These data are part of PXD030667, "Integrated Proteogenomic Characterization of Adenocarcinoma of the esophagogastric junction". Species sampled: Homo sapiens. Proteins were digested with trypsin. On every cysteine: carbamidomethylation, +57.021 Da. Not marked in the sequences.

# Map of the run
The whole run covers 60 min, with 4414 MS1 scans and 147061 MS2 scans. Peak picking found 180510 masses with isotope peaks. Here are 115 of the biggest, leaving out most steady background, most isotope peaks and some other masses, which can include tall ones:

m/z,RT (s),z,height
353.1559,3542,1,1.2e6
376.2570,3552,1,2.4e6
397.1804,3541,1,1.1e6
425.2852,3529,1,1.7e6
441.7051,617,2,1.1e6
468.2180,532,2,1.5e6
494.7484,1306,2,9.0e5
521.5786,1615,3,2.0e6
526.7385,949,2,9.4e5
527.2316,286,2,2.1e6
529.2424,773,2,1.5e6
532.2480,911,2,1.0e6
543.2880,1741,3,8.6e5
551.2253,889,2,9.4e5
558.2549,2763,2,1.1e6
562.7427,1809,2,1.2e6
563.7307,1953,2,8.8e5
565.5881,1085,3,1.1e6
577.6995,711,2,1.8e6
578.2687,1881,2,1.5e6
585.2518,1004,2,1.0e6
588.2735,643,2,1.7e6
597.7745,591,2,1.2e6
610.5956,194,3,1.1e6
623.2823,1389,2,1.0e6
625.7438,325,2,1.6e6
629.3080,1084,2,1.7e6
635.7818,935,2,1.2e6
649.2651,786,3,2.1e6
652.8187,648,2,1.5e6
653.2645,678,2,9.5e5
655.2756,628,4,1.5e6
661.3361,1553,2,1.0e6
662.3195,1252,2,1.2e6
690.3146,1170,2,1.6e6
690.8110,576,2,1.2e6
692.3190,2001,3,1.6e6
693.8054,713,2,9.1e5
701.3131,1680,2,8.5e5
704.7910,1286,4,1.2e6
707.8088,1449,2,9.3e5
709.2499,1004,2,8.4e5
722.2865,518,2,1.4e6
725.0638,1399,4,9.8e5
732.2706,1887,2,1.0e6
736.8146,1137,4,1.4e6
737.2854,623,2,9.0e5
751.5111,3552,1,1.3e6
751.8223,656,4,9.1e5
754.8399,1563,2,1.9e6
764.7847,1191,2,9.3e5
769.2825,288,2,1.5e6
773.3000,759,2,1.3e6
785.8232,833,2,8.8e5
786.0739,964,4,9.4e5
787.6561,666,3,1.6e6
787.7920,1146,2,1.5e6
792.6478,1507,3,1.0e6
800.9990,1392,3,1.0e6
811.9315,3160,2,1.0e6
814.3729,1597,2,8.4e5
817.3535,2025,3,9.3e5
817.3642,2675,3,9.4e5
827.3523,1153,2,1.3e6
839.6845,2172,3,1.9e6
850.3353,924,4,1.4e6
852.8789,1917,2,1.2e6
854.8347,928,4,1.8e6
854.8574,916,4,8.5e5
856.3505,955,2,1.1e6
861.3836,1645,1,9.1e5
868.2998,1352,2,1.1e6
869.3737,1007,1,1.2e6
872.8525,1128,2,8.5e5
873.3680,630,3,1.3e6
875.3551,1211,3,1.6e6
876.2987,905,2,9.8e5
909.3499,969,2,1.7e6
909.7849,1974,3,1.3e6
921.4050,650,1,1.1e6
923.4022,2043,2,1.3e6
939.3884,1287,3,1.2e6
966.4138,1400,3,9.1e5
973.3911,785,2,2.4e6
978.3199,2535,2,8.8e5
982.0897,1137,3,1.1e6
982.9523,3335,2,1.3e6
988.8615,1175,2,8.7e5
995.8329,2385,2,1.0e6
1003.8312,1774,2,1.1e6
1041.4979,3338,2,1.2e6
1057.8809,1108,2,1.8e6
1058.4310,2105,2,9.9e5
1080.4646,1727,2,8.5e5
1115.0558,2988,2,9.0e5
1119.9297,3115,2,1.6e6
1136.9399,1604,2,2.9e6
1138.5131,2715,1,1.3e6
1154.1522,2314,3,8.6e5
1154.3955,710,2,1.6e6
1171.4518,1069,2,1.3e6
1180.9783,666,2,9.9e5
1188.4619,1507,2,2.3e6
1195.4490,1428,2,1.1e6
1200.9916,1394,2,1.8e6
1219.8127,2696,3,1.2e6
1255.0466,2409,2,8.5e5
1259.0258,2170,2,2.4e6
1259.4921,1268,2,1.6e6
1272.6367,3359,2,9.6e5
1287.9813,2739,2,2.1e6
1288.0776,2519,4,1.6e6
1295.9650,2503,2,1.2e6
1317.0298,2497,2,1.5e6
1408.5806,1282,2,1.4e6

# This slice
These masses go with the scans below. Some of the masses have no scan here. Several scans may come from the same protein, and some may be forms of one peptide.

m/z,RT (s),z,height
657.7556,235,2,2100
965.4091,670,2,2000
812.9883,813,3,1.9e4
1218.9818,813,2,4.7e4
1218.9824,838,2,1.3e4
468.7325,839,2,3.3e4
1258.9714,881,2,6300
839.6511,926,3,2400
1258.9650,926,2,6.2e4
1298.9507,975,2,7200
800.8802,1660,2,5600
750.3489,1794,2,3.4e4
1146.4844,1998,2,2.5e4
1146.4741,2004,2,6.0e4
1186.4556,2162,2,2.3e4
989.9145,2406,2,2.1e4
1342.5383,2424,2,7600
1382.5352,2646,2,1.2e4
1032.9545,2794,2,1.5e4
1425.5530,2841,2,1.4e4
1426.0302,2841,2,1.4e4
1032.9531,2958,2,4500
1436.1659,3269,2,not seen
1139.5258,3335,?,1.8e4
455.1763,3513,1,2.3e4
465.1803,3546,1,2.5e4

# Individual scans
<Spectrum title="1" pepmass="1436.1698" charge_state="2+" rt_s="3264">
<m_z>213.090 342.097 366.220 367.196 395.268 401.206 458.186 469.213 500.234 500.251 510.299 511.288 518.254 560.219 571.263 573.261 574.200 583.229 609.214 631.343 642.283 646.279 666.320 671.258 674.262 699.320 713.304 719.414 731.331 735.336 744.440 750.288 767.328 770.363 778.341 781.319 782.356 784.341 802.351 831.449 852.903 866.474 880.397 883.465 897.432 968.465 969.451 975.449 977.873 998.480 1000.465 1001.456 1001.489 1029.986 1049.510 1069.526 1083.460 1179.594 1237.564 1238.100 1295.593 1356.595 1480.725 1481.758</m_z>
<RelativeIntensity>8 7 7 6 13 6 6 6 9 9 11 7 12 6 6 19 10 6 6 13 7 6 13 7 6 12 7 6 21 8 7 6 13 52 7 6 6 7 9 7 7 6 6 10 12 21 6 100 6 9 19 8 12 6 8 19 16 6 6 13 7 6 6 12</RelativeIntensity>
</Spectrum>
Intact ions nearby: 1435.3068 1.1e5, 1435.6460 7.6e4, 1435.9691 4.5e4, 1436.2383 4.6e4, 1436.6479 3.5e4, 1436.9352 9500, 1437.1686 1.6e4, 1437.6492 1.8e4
Peak labels: 510.30 (b4), 573.26 (y5), 731.33 (y7), 852.90 (y17-H3PO4^2), 998.48 (b9), 1000.47 (y10), 1001.46 (y19^2), 1069.53 (b10), 1295.59 (y13-H3PO4)
Hits:
  WIPLSSDAQAPLAQPES[+79.9663]PTASAGDEPR (90%)
From: OTU domain-containing protein 7B (OTUD7B, Q6GQQ9)

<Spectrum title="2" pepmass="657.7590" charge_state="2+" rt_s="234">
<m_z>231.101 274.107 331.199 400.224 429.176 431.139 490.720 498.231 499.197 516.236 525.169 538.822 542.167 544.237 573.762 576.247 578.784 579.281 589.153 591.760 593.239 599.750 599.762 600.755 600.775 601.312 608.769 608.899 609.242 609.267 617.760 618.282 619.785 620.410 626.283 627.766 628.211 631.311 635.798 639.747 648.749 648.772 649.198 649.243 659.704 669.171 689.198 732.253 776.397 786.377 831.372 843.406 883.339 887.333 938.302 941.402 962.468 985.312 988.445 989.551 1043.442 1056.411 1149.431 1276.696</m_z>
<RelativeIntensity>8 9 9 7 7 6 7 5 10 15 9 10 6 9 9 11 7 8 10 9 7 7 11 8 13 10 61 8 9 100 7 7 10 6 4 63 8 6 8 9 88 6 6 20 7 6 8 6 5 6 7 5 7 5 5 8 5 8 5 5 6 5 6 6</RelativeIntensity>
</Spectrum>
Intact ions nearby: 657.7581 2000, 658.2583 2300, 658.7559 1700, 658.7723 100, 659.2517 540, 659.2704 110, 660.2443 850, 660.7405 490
Peak labels: none made
Hits: unidentified

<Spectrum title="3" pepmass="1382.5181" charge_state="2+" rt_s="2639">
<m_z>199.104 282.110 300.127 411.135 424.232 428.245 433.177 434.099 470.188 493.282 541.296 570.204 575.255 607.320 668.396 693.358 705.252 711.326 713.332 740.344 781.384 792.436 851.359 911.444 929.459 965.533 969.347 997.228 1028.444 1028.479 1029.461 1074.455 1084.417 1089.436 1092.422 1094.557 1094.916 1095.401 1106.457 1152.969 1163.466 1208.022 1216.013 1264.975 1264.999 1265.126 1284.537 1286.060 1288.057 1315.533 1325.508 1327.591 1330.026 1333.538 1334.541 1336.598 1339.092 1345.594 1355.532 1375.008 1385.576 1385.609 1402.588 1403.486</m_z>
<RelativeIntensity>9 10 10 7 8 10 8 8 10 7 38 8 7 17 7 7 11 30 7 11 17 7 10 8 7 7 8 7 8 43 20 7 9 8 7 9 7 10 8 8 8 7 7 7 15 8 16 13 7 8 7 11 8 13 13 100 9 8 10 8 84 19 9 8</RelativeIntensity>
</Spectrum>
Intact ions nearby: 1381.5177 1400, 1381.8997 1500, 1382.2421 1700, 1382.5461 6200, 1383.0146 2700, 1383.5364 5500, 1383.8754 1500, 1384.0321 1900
Peak labels: 607.32 (b5), 711.33 (y6), 781.38 (b7), 911.44 (b8-NH3), 1028.48 (y9), 1325.51 (y22^2), 1333.54 (parent-H3PO4^2)
Hits:
  NLEHLSSFS[+79.9663]S[+79.9663]DEDDPGYSQDAYK (45%)
From: Glutamine and serine-rich protein 1 (QSER1, Q2KHR3), if the peptide is right

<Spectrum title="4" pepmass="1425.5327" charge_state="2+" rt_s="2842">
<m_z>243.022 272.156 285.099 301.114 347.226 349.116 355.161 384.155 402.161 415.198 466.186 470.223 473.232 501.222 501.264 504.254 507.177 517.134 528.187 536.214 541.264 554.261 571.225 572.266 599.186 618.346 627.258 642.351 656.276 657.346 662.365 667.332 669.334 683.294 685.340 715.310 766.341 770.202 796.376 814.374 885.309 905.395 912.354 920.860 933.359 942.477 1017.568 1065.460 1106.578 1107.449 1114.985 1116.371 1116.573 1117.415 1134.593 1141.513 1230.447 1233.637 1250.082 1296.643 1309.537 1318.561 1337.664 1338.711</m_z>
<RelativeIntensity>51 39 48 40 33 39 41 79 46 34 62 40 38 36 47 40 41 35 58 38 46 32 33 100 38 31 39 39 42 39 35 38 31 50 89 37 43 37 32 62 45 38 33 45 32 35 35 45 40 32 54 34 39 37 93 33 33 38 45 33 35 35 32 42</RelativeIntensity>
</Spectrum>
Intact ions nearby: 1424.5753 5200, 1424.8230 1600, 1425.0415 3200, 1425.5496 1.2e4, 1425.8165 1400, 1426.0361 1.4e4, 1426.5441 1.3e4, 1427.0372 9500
Peak labels: 301.11 (b3), 384.16 (b4-H2O), 402.16 (b4), 473.23 (a5), 501.22 (b5), 554.26 (b6-H2O), 572.27 (b6), 667.33 (b7-H2O), 685.34 (b7), 766.34 (y7), 796.38 (b8-H2O), 933.36 (y8), 1065.46 (y10-H3PO4), 1309.54 (y12-H3PO4)
Hits:
  GQDTVAIEGFT[+79.9663]DEEDTES[+79.9663]GGEGQYR (80%)
  GQDTVAIEGFT[+79.9663]DEEDT[+79.9663]ESGGEGQYR (10%)
The doubt is over which residue is modified.
From: Glutamine and serine-rich protein 1 (QSER1, Q2KHR3)

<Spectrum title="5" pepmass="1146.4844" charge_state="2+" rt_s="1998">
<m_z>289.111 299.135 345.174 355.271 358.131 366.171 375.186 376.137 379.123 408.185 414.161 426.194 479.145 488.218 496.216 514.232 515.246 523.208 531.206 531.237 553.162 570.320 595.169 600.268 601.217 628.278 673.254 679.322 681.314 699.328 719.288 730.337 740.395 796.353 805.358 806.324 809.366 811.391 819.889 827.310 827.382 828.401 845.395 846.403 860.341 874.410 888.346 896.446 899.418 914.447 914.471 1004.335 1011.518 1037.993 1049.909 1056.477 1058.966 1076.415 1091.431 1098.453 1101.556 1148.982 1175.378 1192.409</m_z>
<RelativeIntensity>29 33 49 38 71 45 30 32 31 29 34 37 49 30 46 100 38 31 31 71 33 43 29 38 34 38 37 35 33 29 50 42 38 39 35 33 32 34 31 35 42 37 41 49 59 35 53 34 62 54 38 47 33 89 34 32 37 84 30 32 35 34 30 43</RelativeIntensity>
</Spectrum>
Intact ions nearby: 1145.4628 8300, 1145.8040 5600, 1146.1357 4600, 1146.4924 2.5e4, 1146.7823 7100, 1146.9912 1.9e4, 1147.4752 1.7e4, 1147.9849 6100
Peak labels: 289.11 (y3-H3PO4), 375.19 (b4), 531.24 (b6-H2O), 699.33 (b8-H2O), 827.38 (b10-H2O), 845.40 (b10), 1004.34 (y10), 1011.52 (b12-H2O), 1175.38 (y12-NH3), 1192.41 (y12)
Hits:
  SVSTSSPAGAAIASTSGASNNSS[+79.9663]SN (35%)
  SVSTSSPAGAAIASTSGASNNS[+79.9663]SSN (10%)
  SVSTSSPAGAAIASTSGASNNSSS[+79.9663]N (10%)
The doubt is over which residue is modified.
From: Serine/threonine-protein kinase tousled-like 2 (TLK2, Q86UE8), if the peptide is right

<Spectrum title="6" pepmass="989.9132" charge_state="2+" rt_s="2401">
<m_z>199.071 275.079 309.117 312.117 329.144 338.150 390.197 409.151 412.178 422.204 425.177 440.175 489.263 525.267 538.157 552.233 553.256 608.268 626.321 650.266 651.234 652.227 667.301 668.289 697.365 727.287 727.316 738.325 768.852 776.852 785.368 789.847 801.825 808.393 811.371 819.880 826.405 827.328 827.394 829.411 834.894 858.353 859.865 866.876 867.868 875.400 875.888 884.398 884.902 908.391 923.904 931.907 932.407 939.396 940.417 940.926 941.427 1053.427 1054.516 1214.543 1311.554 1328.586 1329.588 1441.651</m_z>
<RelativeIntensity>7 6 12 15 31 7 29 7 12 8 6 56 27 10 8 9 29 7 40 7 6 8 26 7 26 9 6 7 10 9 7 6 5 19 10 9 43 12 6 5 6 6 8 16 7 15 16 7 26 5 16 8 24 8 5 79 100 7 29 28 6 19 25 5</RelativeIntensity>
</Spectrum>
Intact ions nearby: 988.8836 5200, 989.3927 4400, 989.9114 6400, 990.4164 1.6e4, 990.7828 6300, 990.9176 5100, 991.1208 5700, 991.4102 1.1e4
Peak labels: 275.08 (int(NC)), 312.12 (b3-H3PO4), 390.20 (y3), 440.18 (b4-H3PO4), 489.26 (y4), 538.16 (b4), 553.26 (b5-H3PO4), 626.32 (y5), 651.23 (b5), 667.30 (b6-H3PO4), 697.37 (y6), 776.85 (y13-NH3^2), 785.37 (y13^2), 808.39 (y7-H2O), 819.88 (y14-H3PO4^2), 826.41 (y7), 827.33 (b7-H3PO4), 859.87 (y14-H2O^2), 867.87 (b15-H3PO4^2), 884.40 (y15-H3PO4^2), 940.42 (b8-H3PO4), 940.93 (parent-H3PO4^2), 941.43 (y8), 1054.52 (y9), 1214.54 (y10), 1311.55 (y11-NH3), 1328.59 (y11), 1329.59 (y11 iso1), 1441.65 (y12)
Hits:
  [+42.0106]-AES[+79.9663]QLNCLDEAHVNEK (99%)
From: Protein FAM83F (FAM83F, Q8NEG4)

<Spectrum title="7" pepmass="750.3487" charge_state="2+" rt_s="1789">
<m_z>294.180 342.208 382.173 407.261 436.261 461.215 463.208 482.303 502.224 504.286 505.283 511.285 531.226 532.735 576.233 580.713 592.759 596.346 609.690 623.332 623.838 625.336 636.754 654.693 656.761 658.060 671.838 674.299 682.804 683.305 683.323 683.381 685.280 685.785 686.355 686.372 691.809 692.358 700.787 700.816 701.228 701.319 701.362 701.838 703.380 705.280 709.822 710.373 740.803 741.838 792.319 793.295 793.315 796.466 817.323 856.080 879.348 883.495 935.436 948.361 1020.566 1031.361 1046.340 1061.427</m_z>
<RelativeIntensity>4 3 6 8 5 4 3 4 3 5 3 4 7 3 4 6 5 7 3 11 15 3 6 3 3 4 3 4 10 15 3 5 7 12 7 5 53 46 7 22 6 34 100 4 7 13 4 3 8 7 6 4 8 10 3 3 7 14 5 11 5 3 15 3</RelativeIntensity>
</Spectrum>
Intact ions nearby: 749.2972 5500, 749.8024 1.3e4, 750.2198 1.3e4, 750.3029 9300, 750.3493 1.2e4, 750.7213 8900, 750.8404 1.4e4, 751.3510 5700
Peak labels: 382.17 (b4-H3PO4), 482.30 (y4), 596.35 (y5), 623.33 (y11^2), 623.84 (y11^2 iso1), 683.38 (y6), 701.36 (parent-H3PO4^2), 741.84 (parent-NH3^2), 796.47 (y7), 817.32 (b7), 883.50 (y8), 1020.57 (y9)
Hits:
  S[+79.9663]SPQHSLSNPLPR (75%)
  SS[+79.9663]PQHSLSNPLPR (25%)
The doubt is over which residue is modified.
From: Serine/threonine-protein kinase tousled-like 2 (TLK2, Q86UE8)

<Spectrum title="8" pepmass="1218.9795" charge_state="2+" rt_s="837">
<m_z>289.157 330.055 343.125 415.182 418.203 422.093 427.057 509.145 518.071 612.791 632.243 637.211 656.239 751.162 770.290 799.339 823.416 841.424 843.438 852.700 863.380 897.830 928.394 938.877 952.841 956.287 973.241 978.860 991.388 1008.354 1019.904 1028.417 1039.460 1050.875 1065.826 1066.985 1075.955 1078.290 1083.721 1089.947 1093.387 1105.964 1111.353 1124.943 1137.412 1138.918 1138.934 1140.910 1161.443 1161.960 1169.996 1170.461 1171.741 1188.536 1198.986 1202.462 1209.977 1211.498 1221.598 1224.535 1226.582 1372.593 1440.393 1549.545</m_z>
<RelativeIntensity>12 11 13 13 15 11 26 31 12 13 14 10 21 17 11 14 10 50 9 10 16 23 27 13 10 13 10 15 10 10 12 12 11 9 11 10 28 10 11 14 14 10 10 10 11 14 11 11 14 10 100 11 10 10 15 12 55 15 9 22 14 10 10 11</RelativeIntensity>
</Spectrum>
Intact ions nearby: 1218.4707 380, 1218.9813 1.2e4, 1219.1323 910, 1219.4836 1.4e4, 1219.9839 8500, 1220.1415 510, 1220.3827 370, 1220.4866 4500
Peak labels: 289.16 (y3), 415.18 (b4), 418.20 (y4), 928.39 (y19^2), 956.29 (b9), 1075.96 (y22-H3PO4^2), 1124.94 (y22^2), 1170.00 (parent-H3PO4^2), 1202.46 (b12-H3PO4), 1209.98 (parent-H2O^2), 1224.54 (y13)
Hits:
  STPES[+79.9663]GDSDKESVGSSSTSNEGGR (75%)
  STPESGDS[+79.9663]DKESVGSSSTSNEGGR (10%)
The doubt is over which residue is modified.
From: OTU domain-containing protein 7B (OTUD7B, Q6GQQ9)

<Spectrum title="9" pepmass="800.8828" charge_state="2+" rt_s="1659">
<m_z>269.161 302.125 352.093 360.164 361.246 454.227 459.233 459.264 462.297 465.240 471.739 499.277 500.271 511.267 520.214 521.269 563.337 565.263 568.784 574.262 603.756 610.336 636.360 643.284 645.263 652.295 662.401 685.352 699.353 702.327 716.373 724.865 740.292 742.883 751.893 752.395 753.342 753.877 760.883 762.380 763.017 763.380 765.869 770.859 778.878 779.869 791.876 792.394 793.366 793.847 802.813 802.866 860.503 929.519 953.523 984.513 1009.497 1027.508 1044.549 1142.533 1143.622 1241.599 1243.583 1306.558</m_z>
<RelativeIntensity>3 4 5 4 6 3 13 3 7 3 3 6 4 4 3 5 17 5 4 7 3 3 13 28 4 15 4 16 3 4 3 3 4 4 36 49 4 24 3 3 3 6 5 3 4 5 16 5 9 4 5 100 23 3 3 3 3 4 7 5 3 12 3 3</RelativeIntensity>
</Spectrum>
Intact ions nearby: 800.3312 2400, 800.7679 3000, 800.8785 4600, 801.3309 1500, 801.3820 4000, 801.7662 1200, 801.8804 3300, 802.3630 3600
Peak labels: 360.16 (b3), 361.25 (y3), 459.23 (b4), 462.30 (y4), 500.27 (int(PTVTT)), 563.34 (y5), 574.26 (b5), 636.36 (y12-H3PO4^2), 643.28 (b6-H3PO4), 662.40 (y6), 685.35 (y12^2), 716.37 (y13-H3PO4^2), 751.89 (parent-H3PO4^2), 752.40 (parent-H3PO4^2 iso1), 791.88 (parent-H2O^2), 860.50 (y8), 929.52 (y9-H3PO4), 1009.50 (y9-H2O), 1027.51 (y9), 1044.55 (y10-H3PO4), 1142.53 (y10), 1143.62 (y11-H3PO4), 1241.60 (y11), 1243.58 (b12-H3PO4)
Hits:
  ACKVDS[+79.9663]PTVTTTLK (99%)
From: Isoform P of Kinesin light chain 1 (KLC1, Q07866-7) (or a close relative)

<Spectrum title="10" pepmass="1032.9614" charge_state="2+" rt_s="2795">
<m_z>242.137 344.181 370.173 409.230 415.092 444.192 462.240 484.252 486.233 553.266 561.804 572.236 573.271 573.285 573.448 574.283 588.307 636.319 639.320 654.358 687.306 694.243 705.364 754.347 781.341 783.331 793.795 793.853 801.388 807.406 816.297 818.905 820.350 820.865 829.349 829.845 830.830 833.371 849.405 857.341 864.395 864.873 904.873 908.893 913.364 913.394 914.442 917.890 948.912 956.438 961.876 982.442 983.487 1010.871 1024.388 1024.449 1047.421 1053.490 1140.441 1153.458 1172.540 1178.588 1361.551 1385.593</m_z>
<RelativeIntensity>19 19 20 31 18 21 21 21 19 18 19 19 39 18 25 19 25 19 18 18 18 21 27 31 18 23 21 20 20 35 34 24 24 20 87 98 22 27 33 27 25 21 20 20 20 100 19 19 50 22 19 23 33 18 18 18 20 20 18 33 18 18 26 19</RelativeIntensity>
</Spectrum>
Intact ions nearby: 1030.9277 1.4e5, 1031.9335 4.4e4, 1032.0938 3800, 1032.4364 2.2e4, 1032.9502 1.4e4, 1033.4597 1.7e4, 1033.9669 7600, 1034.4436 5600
Peak labels: 370.17 (y3-NH3), 553.27 (int(PAPAES)), 573.29 (y4), 705.36 (b8), 816.30 (y5), 820.35 (y14-H2O^2), 829.35 (y14^2), 829.85 (y14^2 iso1), 849.41 (b10), 864.87 (y15^2), 904.87 (y16-NH3^2), 913.39 (y16^2), 948.91 (y17^2), 1024.45 (parent-NH3^2), 1178.59 (b13)
Hits:
  APAPAPAESGESLAY[+79.9663]WPDR (75%)
  APAPAPAESGES[+79.9663]LAYWPDR (10%)
  APAPAPAES[+79.9663]GESLAYWPDR (10%)
The doubt is over which residue is modified.
From: Protein FAM83F (FAM83F, Q8NEG4)

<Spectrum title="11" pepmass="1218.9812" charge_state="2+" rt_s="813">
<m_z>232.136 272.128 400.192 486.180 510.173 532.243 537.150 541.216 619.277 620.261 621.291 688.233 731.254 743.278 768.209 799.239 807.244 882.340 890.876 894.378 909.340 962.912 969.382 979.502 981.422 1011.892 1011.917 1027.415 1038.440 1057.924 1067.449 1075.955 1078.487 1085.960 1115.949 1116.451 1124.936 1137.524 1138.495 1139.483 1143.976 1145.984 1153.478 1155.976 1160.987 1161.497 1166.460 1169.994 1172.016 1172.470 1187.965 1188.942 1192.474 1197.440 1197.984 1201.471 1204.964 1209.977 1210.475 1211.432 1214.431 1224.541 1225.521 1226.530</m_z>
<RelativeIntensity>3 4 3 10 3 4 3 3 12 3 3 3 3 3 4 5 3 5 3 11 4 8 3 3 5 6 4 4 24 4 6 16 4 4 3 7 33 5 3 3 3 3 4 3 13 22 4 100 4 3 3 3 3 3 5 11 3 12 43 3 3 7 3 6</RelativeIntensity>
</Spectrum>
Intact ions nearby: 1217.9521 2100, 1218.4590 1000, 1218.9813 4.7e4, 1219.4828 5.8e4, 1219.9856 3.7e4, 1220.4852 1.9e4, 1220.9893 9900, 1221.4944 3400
Peak labels: 232.14 (y2), 400.19 (y4-H2O), 486.18 (int(PESGD)), 532.24 (y5), 541.22 (b6-H2O), 619.28 (y6), 743.28 (b8-H3PO4), 882.34 (y17^2), 890.88 (y18-H3PO4^2), 894.38 (y9), 962.91 (y20-H3PO4^2), 981.42 (y10), 1011.89 (y20^2), 1027.42 (y21-H3PO4^2), 1038.44 (y11), 1075.96 (y22-H3PO4^2), 1115.95 (y22-H2O^2), 1116.45 (y22-H2O^2 iso1), 1124.94 (y22^2), 1137.52 (y12), 1166.46 (y23-H2O^2), 1169.99 (parent-H3PO4^2), 1209.98 (parent-H2O^2), 1210.48 (parent-NH3^2), 1224.54 (y13)
Hits:
  STPESGDS[+79.9663]DKESVGSSSTSNEGGR (90%)
  STPESGDSDKES[+79.9663]VGSSSTSNEGGR (5%)
The doubt is over which residue is modified.
From: OTU domain-containing protein 7B (OTUD7B, Q6GQQ9)

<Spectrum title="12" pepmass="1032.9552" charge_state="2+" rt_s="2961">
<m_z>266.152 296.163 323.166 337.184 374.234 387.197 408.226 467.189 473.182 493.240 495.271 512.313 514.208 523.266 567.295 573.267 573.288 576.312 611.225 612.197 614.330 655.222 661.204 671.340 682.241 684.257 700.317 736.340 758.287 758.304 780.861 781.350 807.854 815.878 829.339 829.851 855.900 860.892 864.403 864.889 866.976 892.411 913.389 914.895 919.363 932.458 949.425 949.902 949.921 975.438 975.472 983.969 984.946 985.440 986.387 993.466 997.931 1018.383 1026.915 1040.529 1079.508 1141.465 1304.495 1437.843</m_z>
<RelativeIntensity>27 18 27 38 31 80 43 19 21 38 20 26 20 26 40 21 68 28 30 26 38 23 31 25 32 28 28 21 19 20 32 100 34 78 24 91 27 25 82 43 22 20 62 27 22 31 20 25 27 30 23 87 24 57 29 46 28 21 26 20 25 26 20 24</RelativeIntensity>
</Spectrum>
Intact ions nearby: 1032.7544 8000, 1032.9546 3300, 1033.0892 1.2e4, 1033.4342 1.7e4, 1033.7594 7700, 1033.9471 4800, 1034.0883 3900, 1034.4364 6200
Peak labels: 337.18 (b4), 387.20 (y3), 408.23 (b5), 573.29 (y4), 576.31 (b7), 736.34 (y5), 815.88 (y15-H3PO4^2), 829.34 (y14^2), 864.40 (y16-H3PO4^2), 913.39 (y16^2), 983.97 (parent-H3PO4^2)
Hits:
  APAPAPAESGES[+79.9663]LAYWPDR (55%)
  APAPAPAES[+79.9663]GESLAYWPDR (35%)
The doubt is over which residue is modified.
From: Protein FAM83F (FAM83F, Q8NEG4)

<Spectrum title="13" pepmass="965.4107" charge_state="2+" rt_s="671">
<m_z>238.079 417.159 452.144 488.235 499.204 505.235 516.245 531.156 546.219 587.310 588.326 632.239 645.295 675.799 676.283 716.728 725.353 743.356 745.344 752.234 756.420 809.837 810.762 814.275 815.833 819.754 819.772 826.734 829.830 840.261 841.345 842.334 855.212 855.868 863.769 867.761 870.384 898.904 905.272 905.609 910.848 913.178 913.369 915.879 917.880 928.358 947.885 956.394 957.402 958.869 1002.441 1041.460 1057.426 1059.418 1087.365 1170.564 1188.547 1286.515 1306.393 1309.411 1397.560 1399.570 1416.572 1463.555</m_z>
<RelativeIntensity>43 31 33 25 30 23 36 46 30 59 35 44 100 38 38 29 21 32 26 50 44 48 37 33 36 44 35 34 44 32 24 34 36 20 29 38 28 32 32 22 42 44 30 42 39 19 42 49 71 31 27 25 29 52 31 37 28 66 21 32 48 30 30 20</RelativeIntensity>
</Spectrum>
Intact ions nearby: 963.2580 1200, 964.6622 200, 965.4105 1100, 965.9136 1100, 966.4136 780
Peak labels: 516.25 (b5), 587.31 (y5), 743.36 (y7-H3PO4), 745.34 (b7), 841.35 (y7), 913.37 (y16-NH3^2), 956.39 (parent-H2O^2), 1002.44 (b9), 1057.43 (y9), 1188.55 (y11-H3PO4), 1286.52 (y11), 1397.56 (y12-NH3)
Hits:
  SSQNVQTQESSS[+79.9663]PQSQK (60%)
  SSQNVQTQESS[+79.9663]SPQSQK (20%)
The doubt is over which residue is modified.
From: Glutamine and serine-rich protein 1 (QSER1, Q2KHR3), if the peptide is right

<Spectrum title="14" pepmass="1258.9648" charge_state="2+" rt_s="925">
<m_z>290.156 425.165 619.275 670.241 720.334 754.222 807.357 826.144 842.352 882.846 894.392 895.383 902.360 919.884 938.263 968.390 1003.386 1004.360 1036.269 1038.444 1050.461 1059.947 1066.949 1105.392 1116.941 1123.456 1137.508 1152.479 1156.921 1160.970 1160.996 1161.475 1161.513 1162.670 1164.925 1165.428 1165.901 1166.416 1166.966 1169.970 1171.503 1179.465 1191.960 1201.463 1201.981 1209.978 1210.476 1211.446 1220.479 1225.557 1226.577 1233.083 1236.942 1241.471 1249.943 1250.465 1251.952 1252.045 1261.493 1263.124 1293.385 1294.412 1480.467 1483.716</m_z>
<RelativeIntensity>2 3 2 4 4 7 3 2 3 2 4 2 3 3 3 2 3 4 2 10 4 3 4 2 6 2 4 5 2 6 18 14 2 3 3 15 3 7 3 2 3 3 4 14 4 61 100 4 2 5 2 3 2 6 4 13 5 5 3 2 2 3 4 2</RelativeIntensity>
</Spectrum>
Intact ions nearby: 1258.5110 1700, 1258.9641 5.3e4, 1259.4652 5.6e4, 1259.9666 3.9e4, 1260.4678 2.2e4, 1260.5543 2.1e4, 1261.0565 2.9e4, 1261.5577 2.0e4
Peak labels: 619.28 (y6), 720.33 (y7), 754.22 (b7), 807.36 (y8), 894.39 (y9), 938.26 (b9-H3PO4), 968.39 (y19^2), 1003.39 (y20-NH3^2), 1036.27 (b9), 1038.44 (y11), 1137.51 (y12), 1166.97 (y23-NH3^2), 1209.98 (parent-H3PO4^2), 1210.48 (parent-H3PO4^2 iso1), 1249.94 (parent-H2O^2), 1250.47 (parent-NH3^2), 1293.39 (b11)
Hits:
  S[+79.9663]TPESGDS[+79.9663]DKESVGSSSTSNEGGR (40%)
  S[+79.9663]TPESGDSDKES[+79.9663]VGSSSTSNEGGR (15%)
  STPES[+79.9663]GDS[+79.9663]DKESVGSSSTSNEGGR (10%)
  ST[+79.9663]PESGDS[+79.9663]DKESVGSSSTSNEGGR (5%)
The doubt is over which residue is modified.
From: OTU domain-containing protein 7B (OTUD7B, Q6GQQ9), if the peptide is right

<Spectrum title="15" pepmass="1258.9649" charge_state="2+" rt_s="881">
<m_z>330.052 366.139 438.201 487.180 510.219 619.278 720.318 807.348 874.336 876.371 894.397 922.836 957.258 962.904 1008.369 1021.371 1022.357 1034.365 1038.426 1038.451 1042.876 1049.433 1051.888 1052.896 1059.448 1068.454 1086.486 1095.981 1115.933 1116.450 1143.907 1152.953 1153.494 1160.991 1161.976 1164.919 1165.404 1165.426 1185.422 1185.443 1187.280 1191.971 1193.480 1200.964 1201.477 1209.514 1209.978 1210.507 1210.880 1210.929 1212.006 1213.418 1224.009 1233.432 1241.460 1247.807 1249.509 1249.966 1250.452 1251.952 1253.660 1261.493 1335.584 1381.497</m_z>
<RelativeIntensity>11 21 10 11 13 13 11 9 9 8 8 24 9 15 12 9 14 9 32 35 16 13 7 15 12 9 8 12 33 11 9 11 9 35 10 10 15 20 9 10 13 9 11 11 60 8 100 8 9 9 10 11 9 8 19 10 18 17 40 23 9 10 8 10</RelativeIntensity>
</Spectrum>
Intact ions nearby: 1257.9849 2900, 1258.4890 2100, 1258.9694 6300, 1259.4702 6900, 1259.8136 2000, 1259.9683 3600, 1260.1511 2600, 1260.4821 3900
Compared with scan 11, this peptide measures about 79.97 Da heavier. The peaks in common include that scan's y6, y9 and y11. Moved by the same mass, divided by the ion's charge: that scan's y20^2 to 1051.89, y22^2 to 1164.92.
Peak labels: 619.28 (y6), 720.32 (y7), 807.35 (y8), 876.37 (y9-H2O), 894.40 (y9), 1008.37 (y19^2), 1038.45 (y11), 1042.88 (y20-H2O^2), 1051.89 (y20^2), 1115.93 (y22-H3PO4^2), 1164.92 (y22^2), 1165.43 (y22^2 iso1), 1185.42 (a11), 1209.98 (parent-H3PO4^2), 1213.42 (b11), 1249.97 (parent-H2O^2), 1250.45 (parent-NH3^2), 1335.58 (y14-H3PO4), 1381.50 (b13-H3PO4)
Hits:
  STPESGDS[+79.9663]DKES[+79.9663]VGSSSTSNEGGR (60%)
  S[+79.9663]TPESGDSDKES[+79.9663]VGSSSTSNEGGR (15%)
  STPES[+79.9663]GDSDKES[+79.9663]VGSSSTSNEGGR (5%)
  ST[+79.9663]PESGDSDKES[+79.9663]VGSSSTSNEGGR (5%)
The doubt is over which residue is modified.
From: OTU domain-containing protein 7B (OTUD7B, Q6GQQ9)

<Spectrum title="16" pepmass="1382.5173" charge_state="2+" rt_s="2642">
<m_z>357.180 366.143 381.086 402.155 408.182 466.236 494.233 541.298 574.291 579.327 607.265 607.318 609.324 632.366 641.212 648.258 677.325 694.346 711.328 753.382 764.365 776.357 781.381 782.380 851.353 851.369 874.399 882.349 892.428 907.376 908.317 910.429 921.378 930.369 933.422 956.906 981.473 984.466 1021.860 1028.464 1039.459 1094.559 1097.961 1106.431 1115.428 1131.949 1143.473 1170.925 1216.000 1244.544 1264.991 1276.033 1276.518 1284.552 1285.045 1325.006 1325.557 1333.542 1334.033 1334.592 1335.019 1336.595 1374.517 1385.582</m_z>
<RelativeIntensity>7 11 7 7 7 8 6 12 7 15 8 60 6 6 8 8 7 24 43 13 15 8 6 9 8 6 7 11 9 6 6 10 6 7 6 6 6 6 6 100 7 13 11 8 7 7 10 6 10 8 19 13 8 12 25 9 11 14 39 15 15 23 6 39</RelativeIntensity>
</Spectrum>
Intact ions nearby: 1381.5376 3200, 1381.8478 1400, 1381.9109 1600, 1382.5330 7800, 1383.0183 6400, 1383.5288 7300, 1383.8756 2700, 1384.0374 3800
Peak labels: 357.18 (b3), 466.24 (a4), 494.23 (b4), 579.33 (a5), 607.27 (y5-NH3), 607.32 (b5), 648.26 (int(PGYSQD)), 677.33 (b6-NH3), 694.35 (b6), 711.33 (y6), 753.38 (a7), 781.38 (b7), 874.40 (y7), 908.32 (b15-H2O^2), 910.43 (b8-H2O), 1028.46 (y9), 1276.52 (y22-H3PO4^2), 1333.54 (parent-H3PO4^2), 1334.03 (parent-H3PO4^2 iso1)
Hits:
  NLEHLSSFS[+79.9663]S[+79.9663]DEDDPGYSQDAYK (75%)
  NLEHLSS[+79.9663]FSS[+79.9663]DEDDPGYSQDAYK (5%)
  NLEHLSS[+79.9663]FS[+79.9663]SDEDDPGYSQDAYK (5%)
The doubt is over which residue is modified.
From: Glutamine and serine-rich protein 1 (QSER1, Q2KHR3)

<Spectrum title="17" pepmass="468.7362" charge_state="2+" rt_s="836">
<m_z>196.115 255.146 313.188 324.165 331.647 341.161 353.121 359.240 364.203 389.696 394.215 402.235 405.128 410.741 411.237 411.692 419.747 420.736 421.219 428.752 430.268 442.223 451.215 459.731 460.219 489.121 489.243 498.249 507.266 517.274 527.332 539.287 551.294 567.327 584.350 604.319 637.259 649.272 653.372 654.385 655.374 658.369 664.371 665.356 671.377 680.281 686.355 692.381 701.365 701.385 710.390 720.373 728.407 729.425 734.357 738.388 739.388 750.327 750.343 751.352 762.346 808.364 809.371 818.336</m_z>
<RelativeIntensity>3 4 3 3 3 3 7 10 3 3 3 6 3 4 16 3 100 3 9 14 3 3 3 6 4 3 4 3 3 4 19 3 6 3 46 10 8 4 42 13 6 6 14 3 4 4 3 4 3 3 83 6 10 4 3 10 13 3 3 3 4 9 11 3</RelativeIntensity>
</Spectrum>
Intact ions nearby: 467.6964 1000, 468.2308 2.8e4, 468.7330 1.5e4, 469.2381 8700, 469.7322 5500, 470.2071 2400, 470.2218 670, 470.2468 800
Peak labels: 255.15 (b3-H3PO4), 353.12 (b3), 359.24 (y3), 419.75 (parent-H3PO4^2), 459.73 (parent-H2O^2), 460.22 (parent-NH3^2), 527.33 (y5), 551.29 (b7-H3PO4), 567.33 (y6-NH3), 584.35 (y6), 649.27 (b7), 653.37 (y7-H3PO4), 664.37 (b8-H3PO4), 710.39 (y8-H3PO4), 734.36 (a8), 751.35 (y7), 762.35 (b8), 808.36 (y8)
Hits:
  KGS[+79.9663]GPAALR (99%)
From: Mannosyl-oligosaccharide 1,2-alpha-mannosidase IA (MAN1A1, P33908)

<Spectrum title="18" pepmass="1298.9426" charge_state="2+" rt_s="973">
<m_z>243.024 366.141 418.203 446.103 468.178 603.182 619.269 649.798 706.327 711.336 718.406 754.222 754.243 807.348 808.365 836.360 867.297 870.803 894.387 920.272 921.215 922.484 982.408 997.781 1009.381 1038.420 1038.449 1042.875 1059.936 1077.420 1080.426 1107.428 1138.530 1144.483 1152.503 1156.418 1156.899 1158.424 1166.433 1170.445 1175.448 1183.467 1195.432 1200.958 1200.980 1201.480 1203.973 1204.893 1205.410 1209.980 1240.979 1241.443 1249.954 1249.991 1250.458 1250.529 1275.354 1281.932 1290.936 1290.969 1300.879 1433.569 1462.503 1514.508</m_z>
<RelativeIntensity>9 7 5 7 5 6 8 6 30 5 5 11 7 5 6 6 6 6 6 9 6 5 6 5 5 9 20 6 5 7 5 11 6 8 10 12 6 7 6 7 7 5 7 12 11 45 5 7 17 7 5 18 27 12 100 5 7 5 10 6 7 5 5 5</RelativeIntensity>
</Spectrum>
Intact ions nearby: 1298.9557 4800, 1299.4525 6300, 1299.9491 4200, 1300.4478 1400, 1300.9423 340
Peak labels: 418.20 (y4), 619.27 (y6), 754.22 (b7), 807.35 (y8), 894.39 (y9), 921.22 (b8), 1038.45 (y11), 1042.88 (y20-H2O^2), 1156.42 (y22-NH3^2), 1195.43 (b11-H3PO4), 1249.95 (parent-H3PO4^2), 1275.35 (b11-H2O), 1433.57 (y14)
Hits:
  S[+79.9663]TPESGDS[+79.9663]DKES[+79.9663]VGSSSTSNEGGR (30%)
  STPES[+79.9663]GDS[+79.9663]DKES[+79.9663]VGSSSTSNEGGR (25%)
  ST[+79.9663]PESGDS[+79.9663]DKES[+79.9663]VGSSSTSNEGGR (10%)
  S[+79.9663]T[+79.9663]PESGDSDKES[+79.9663]VGSSSTSNEGGR (5%)
The doubt is over which residue is modified.
From: OTU domain-containing protein 7B (OTUD7B, Q6GQQ9), if the peptide is right

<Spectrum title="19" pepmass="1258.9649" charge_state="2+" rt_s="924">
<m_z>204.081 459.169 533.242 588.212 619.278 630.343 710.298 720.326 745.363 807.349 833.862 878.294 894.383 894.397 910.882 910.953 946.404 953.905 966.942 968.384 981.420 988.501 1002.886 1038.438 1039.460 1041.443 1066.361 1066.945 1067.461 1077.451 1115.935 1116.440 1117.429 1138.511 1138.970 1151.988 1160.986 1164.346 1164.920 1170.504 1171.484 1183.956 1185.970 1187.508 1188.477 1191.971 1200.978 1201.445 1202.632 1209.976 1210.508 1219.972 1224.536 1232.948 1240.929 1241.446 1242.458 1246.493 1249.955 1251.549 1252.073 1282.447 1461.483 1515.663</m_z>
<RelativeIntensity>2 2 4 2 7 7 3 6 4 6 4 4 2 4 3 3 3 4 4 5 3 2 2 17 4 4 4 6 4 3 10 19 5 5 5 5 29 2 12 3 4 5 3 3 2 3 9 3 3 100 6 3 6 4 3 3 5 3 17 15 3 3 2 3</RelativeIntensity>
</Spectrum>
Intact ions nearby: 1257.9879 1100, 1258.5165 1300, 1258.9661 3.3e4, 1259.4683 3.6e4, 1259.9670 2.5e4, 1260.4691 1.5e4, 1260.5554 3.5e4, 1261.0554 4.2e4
Compared with scan 11, this peptide measures about 79.97 Da heavier. Recurring here: scan 11's y6, y9, y10, y11 and y13. Shifted by that mass, divided by the ion's charge: that scan's y22^2 to 1164.92.
Peak labels: 619.28 (y6), 720.33 (y7), 807.35 (y8), 894.40 (y9), 968.38 (y19^2), 981.42 (y10), 1002.89 (y20-H3PO4^2), 1038.44 (y11), 1066.36 (b10-H3PO4), 1115.94 (y22-H3PO4^2), 1116.44 (y22-H3PO4^2 iso1), 1164.35 (b10), 1164.92 (y22^2), 1209.98 (parent-H3PO4^2), 1224.54 (y13), 1249.96 (parent-H2O^2), 1282.45 (b12-H3PO4), 1461.48 (b13-H2O)
Hits:
  STPES[+79.9663]GDS[+79.9663]DKESVGSSSTSNEGGR (95%)
From: OTU domain-containing protein 7B (OTUD7B, Q6GQQ9)

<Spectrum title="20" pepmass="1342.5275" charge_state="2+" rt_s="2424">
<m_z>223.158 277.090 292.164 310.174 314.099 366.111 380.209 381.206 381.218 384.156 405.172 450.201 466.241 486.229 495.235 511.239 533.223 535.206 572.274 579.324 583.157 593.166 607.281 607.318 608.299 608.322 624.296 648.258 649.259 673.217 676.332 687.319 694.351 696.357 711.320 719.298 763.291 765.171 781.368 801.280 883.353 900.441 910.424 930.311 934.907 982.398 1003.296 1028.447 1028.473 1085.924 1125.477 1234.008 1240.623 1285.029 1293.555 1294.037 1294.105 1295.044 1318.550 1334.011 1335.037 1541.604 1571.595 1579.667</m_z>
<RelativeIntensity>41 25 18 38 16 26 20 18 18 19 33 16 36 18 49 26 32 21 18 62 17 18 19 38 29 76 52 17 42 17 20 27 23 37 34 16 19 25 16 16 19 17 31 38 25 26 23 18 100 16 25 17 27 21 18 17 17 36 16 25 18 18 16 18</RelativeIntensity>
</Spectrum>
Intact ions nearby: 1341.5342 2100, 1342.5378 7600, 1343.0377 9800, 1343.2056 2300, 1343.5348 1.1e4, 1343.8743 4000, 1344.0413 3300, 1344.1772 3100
Peak labels: 292.16 (y2-H2O), 310.17 (y2), 381.22 (y3), 579.32 (a5), 607.28 (y5-NH3), 607.32 (b5), 624.30 (y5), 648.26 (int(PGYSQD)), 649.26 (b11^2), 676.33 (b6-H2O), 694.35 (b6), 711.32 (y6), 910.42 (b8-H3PO4), 1028.47 (y9), 1085.92 (b19-H2O^2), 1125.48 (y10-H2O), 1293.56 (parent-H3PO4^2), 1334.01 (parent-NH3^2), 1541.60 (b13), 1571.60 (y14-H2O)
Hits:
  NLEHLSS[+79.9663]FSSDEDDPGYSQDAYK (35%)
  NLEHLSSFSS[+79.9663]DEDDPGYSQDAYK (30%)
  NLEHLSSFS[+79.9663]SDEDDPGYSQDAYK (15%)
The doubt is over which residue is modified.
From: Glutamine and serine-rich protein 1 (QSER1, Q2KHR3)

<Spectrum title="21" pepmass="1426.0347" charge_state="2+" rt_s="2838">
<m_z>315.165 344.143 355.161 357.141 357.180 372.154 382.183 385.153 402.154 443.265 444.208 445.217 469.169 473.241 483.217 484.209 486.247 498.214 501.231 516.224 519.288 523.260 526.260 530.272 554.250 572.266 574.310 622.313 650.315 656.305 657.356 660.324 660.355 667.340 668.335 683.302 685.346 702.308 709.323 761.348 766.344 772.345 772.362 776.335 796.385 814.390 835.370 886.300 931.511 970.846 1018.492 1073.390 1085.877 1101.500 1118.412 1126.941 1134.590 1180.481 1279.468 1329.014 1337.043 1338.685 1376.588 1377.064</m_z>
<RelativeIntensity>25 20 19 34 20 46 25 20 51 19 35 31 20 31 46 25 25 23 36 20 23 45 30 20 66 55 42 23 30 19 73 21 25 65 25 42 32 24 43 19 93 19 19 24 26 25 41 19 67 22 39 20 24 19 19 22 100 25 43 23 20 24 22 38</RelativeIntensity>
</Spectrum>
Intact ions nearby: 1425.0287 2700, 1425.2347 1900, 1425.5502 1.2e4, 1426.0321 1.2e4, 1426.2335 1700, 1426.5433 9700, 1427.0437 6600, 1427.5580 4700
Peak labels: 444.21 (int(QDTV)), 483.22 (b5-H2O), 501.23 (b5), 523.26 (y4), 554.25 (b6-H2O), 572.27 (b6), 657.36 (a7), 667.34 (b7-H2O), 685.35 (b7), 709.32 (y6), 766.34 (y7), 796.39 (b8-H2O), 814.39 (b8), 835.37 (y8-H3PO4), 1180.48 (y11-H3PO4)
Hits:
  GQDTVAIEGFT[+79.9663]DEEDTES[+79.9663]GGEGQYR with an M+1 precursor (65%)
  GQDTVAIEGFTDEEDT[+79.9663]ES[+79.9663]GGEGQYR with an M+1 precursor (20%)
  GQDTVAIEGFT[+79.9663]DEEDT[+79.9663]ESGGEGQYR with an M+1 precursor (5%)
The doubt is over which residue is modified.
From: Glutamine and serine-rich protein 1 (QSER1, Q2KHR3)

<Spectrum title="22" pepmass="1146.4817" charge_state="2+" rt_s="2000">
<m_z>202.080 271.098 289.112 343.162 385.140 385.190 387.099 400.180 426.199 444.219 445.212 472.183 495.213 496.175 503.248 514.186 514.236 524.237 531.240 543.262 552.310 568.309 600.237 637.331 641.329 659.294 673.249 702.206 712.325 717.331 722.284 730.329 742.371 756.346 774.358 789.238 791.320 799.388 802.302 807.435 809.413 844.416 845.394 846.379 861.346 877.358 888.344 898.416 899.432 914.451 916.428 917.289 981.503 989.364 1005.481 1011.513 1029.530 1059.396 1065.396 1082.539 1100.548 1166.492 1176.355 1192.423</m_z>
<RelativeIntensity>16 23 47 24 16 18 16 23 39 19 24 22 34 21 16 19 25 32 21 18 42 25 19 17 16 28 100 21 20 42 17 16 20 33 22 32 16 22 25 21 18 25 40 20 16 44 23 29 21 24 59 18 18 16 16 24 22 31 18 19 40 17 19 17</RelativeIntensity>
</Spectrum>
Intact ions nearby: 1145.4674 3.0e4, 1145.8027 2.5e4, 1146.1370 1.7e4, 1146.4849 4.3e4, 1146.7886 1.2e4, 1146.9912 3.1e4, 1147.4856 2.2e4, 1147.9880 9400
Peak labels: 202.08 (y2-H3PO4), 289.11 (y3-H3PO4), 343.16 (int(SSPA)), 531.24 (b6-H2O), 702.21 (y6), 717.33 (b8), 756.35 (b9-H2O), 774.36 (b9), 789.24 (y7), 845.39 (b10), 898.42 (b11-H2O), 916.43 (b11), 917.29 (y9), 1011.51 (b12-H2O), 1029.53 (b12), 1082.54 (b13-H2O), 1100.55 (b13), 1192.42 (y12)
Hits:
  SVSTSSPAGAAIASTSGASNNSSS[+79.9663]N (80%)
  SVSTSSPAGAAIASTSGASNNSS[+79.9663]SN (5%)
The doubt is over which residue is modified.
From: Serine/threonine-protein kinase tousled-like 2 (TLK2, Q86UE8)

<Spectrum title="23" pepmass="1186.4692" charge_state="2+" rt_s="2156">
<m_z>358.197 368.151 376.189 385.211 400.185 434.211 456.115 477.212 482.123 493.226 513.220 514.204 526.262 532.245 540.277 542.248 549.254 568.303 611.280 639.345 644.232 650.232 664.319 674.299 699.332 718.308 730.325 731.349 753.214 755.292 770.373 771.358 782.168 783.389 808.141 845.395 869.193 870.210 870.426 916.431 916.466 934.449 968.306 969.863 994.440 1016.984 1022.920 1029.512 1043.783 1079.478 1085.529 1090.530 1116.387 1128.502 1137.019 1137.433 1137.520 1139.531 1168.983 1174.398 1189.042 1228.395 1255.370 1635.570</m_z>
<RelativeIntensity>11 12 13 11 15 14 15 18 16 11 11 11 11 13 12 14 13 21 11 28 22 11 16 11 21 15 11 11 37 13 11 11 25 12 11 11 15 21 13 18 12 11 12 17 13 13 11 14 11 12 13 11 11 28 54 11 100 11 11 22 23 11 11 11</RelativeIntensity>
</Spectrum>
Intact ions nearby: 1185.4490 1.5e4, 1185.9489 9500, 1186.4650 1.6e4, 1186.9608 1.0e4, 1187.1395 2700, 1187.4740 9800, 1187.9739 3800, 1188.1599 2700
Peak labels: 456.12 (y4-H2O), 549.25 (b6), 699.33 (b8-H2O), 845.40 (b10), 916.43 (b11), 1029.51 (b12), 1174.40 (y12-H3PO4), 1255.37 (y12-NH3)
Hits:
  SVSTSSPAGAAIAS[+79.9663]TSGASNNSSS[+79.9663]N (5%)
  SVSTSSPAGAAIAS[+79.9663]TSGASNNSS[+79.9663]SN (5%)
  SVSTSSPAGAAIAS[+79.9663]TSGASNNS[+79.9663]SSN (5%)
  SVSTSSPAGAAIASTSGASNNS[+79.9663]S[+79.9663]SN (5%)
The doubt is over which residue is modified.
From: Serine/threonine-protein kinase tousled-like 2 (TLK2, Q86UE8), if the peptide is right

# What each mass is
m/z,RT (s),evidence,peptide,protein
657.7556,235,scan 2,unknown,-
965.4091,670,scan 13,SSQNVQTQESSS[+79.9663]PQSQK (uncertain),"QSER1, if the peptide is right"
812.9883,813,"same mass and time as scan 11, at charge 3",STPESGDS[+79.9663]DKESVGSSSTSNEGGR (site uncertain),OTUD7B
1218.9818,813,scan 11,STPESGDS[+79.9663]DKESVGSSSTSNEGGR (site uncertain),OTUD7B
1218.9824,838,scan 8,STPES[+79.9663]GDSDKESVGSSSTSNEGGR (site uncertain),OTUD7B
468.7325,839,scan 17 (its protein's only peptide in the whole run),KGS[+79.9663]GPAALR,MAN1A1 (rests on one peptide)
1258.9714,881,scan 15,STPESGDS[+79.9663]DKES[+79.9663]VGSSSTSNEGGR (site uncertain),OTUD7B
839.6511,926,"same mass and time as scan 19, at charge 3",STPES[+79.9663]GDS[+79.9663]DKESVGSSSTSNEGGR,OTUD7B
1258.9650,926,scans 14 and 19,STPES[+79.9663]GDS[+79.9663]DKESVGSSSTSNEGGR,OTUD7B
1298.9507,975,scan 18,S[+79.9663]TPESGDS[+79.9663]DKES[+79.9663]VGSSSTSNEGGR (only a guess),"OTUD7B, if the peptide is right"
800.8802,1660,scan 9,ACKVDS[+79.9663]PTVTTTLK,KLC1 (or a close relative)
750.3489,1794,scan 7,S[+79.9663]SPQHSLSNPLPR (site uncertain),TLK2
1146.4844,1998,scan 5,SVSTSSPAGAAIASTSGASNNSS[+79.9663]SN (only a guess),"TLK2, if the peptide is right"
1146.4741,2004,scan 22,SVSTSSPAGAAIASTSGASNNSSS[+79.9663]N (site uncertain),TLK2
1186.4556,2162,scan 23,SVSTSSPAGAAIAS[+79.9663]TSGASNNSSS[+79.9663]N (only a guess),"TLK2, if the peptide is right"
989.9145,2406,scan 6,[+42.0106]-AES[+79.9663]QLNCLDEAHVNEK,FAM83F
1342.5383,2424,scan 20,NLEHLSS[+79.9663]FSSDEDDPGYSQDAYK (site uncertain),QSER1
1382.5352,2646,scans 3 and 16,NLEHLSSFS[+79.9663]S[+79.9663]DEDDPGYSQDAYK (site uncertain),QSER1
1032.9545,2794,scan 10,APAPAPAESGESLAY[+79.9663]WPDR (site uncertain),FAM83F
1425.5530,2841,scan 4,GQDTVAIEGFT[+79.9663]DEEDTES[+79.9663]GGEGQYR (site uncertain),QSER1
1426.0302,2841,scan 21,GQDTVAIEGFT[+79.9663]DEEDTES[+79.9663]GGEGQYR with an M+1 precursor (site uncertain),QSER1
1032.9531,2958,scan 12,APAPAPAESGES[+79.9663]LAYWPDR (site uncertain),FAM83F
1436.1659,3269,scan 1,WIPLSSDAQAPLAQPES[+79.9663]PTASAGDEPR,OTUD7B
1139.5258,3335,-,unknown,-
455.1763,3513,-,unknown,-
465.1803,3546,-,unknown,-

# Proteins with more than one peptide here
- Scans 1, 8, 11, 15 and 19: 2 peptides of OTU domain-containing protein 7B (OTUD7B, Q6GQQ9). These scans cover residues 433-483 of its 843 residues. Scans 14 and 18 may belong here too.
- Scans 4, 16, 20 and 21: 2 peptides of Glutamine and serine-rich protein 1 (QSER1, Q2KHR3). These scans cover residues 1222-1244 and 1331-1355 of its 1735 residues. Scans 3 and 13 may belong here too.
- Scans 6, 10 and 12: 2 peptides of Protein FAM83F (FAM83F, Q8NEG4). These scans cover residues 2-17 and 93-111 of its 500 residues.
- Scans 7 and 22: 2 peptides of Serine/threonine-protein kinase tousled-like 2 (TLK2, Q86UE8). These scans cover residues 110-122 and 748-772 of its 772 residues. Scans 5 and 23 may belong here too.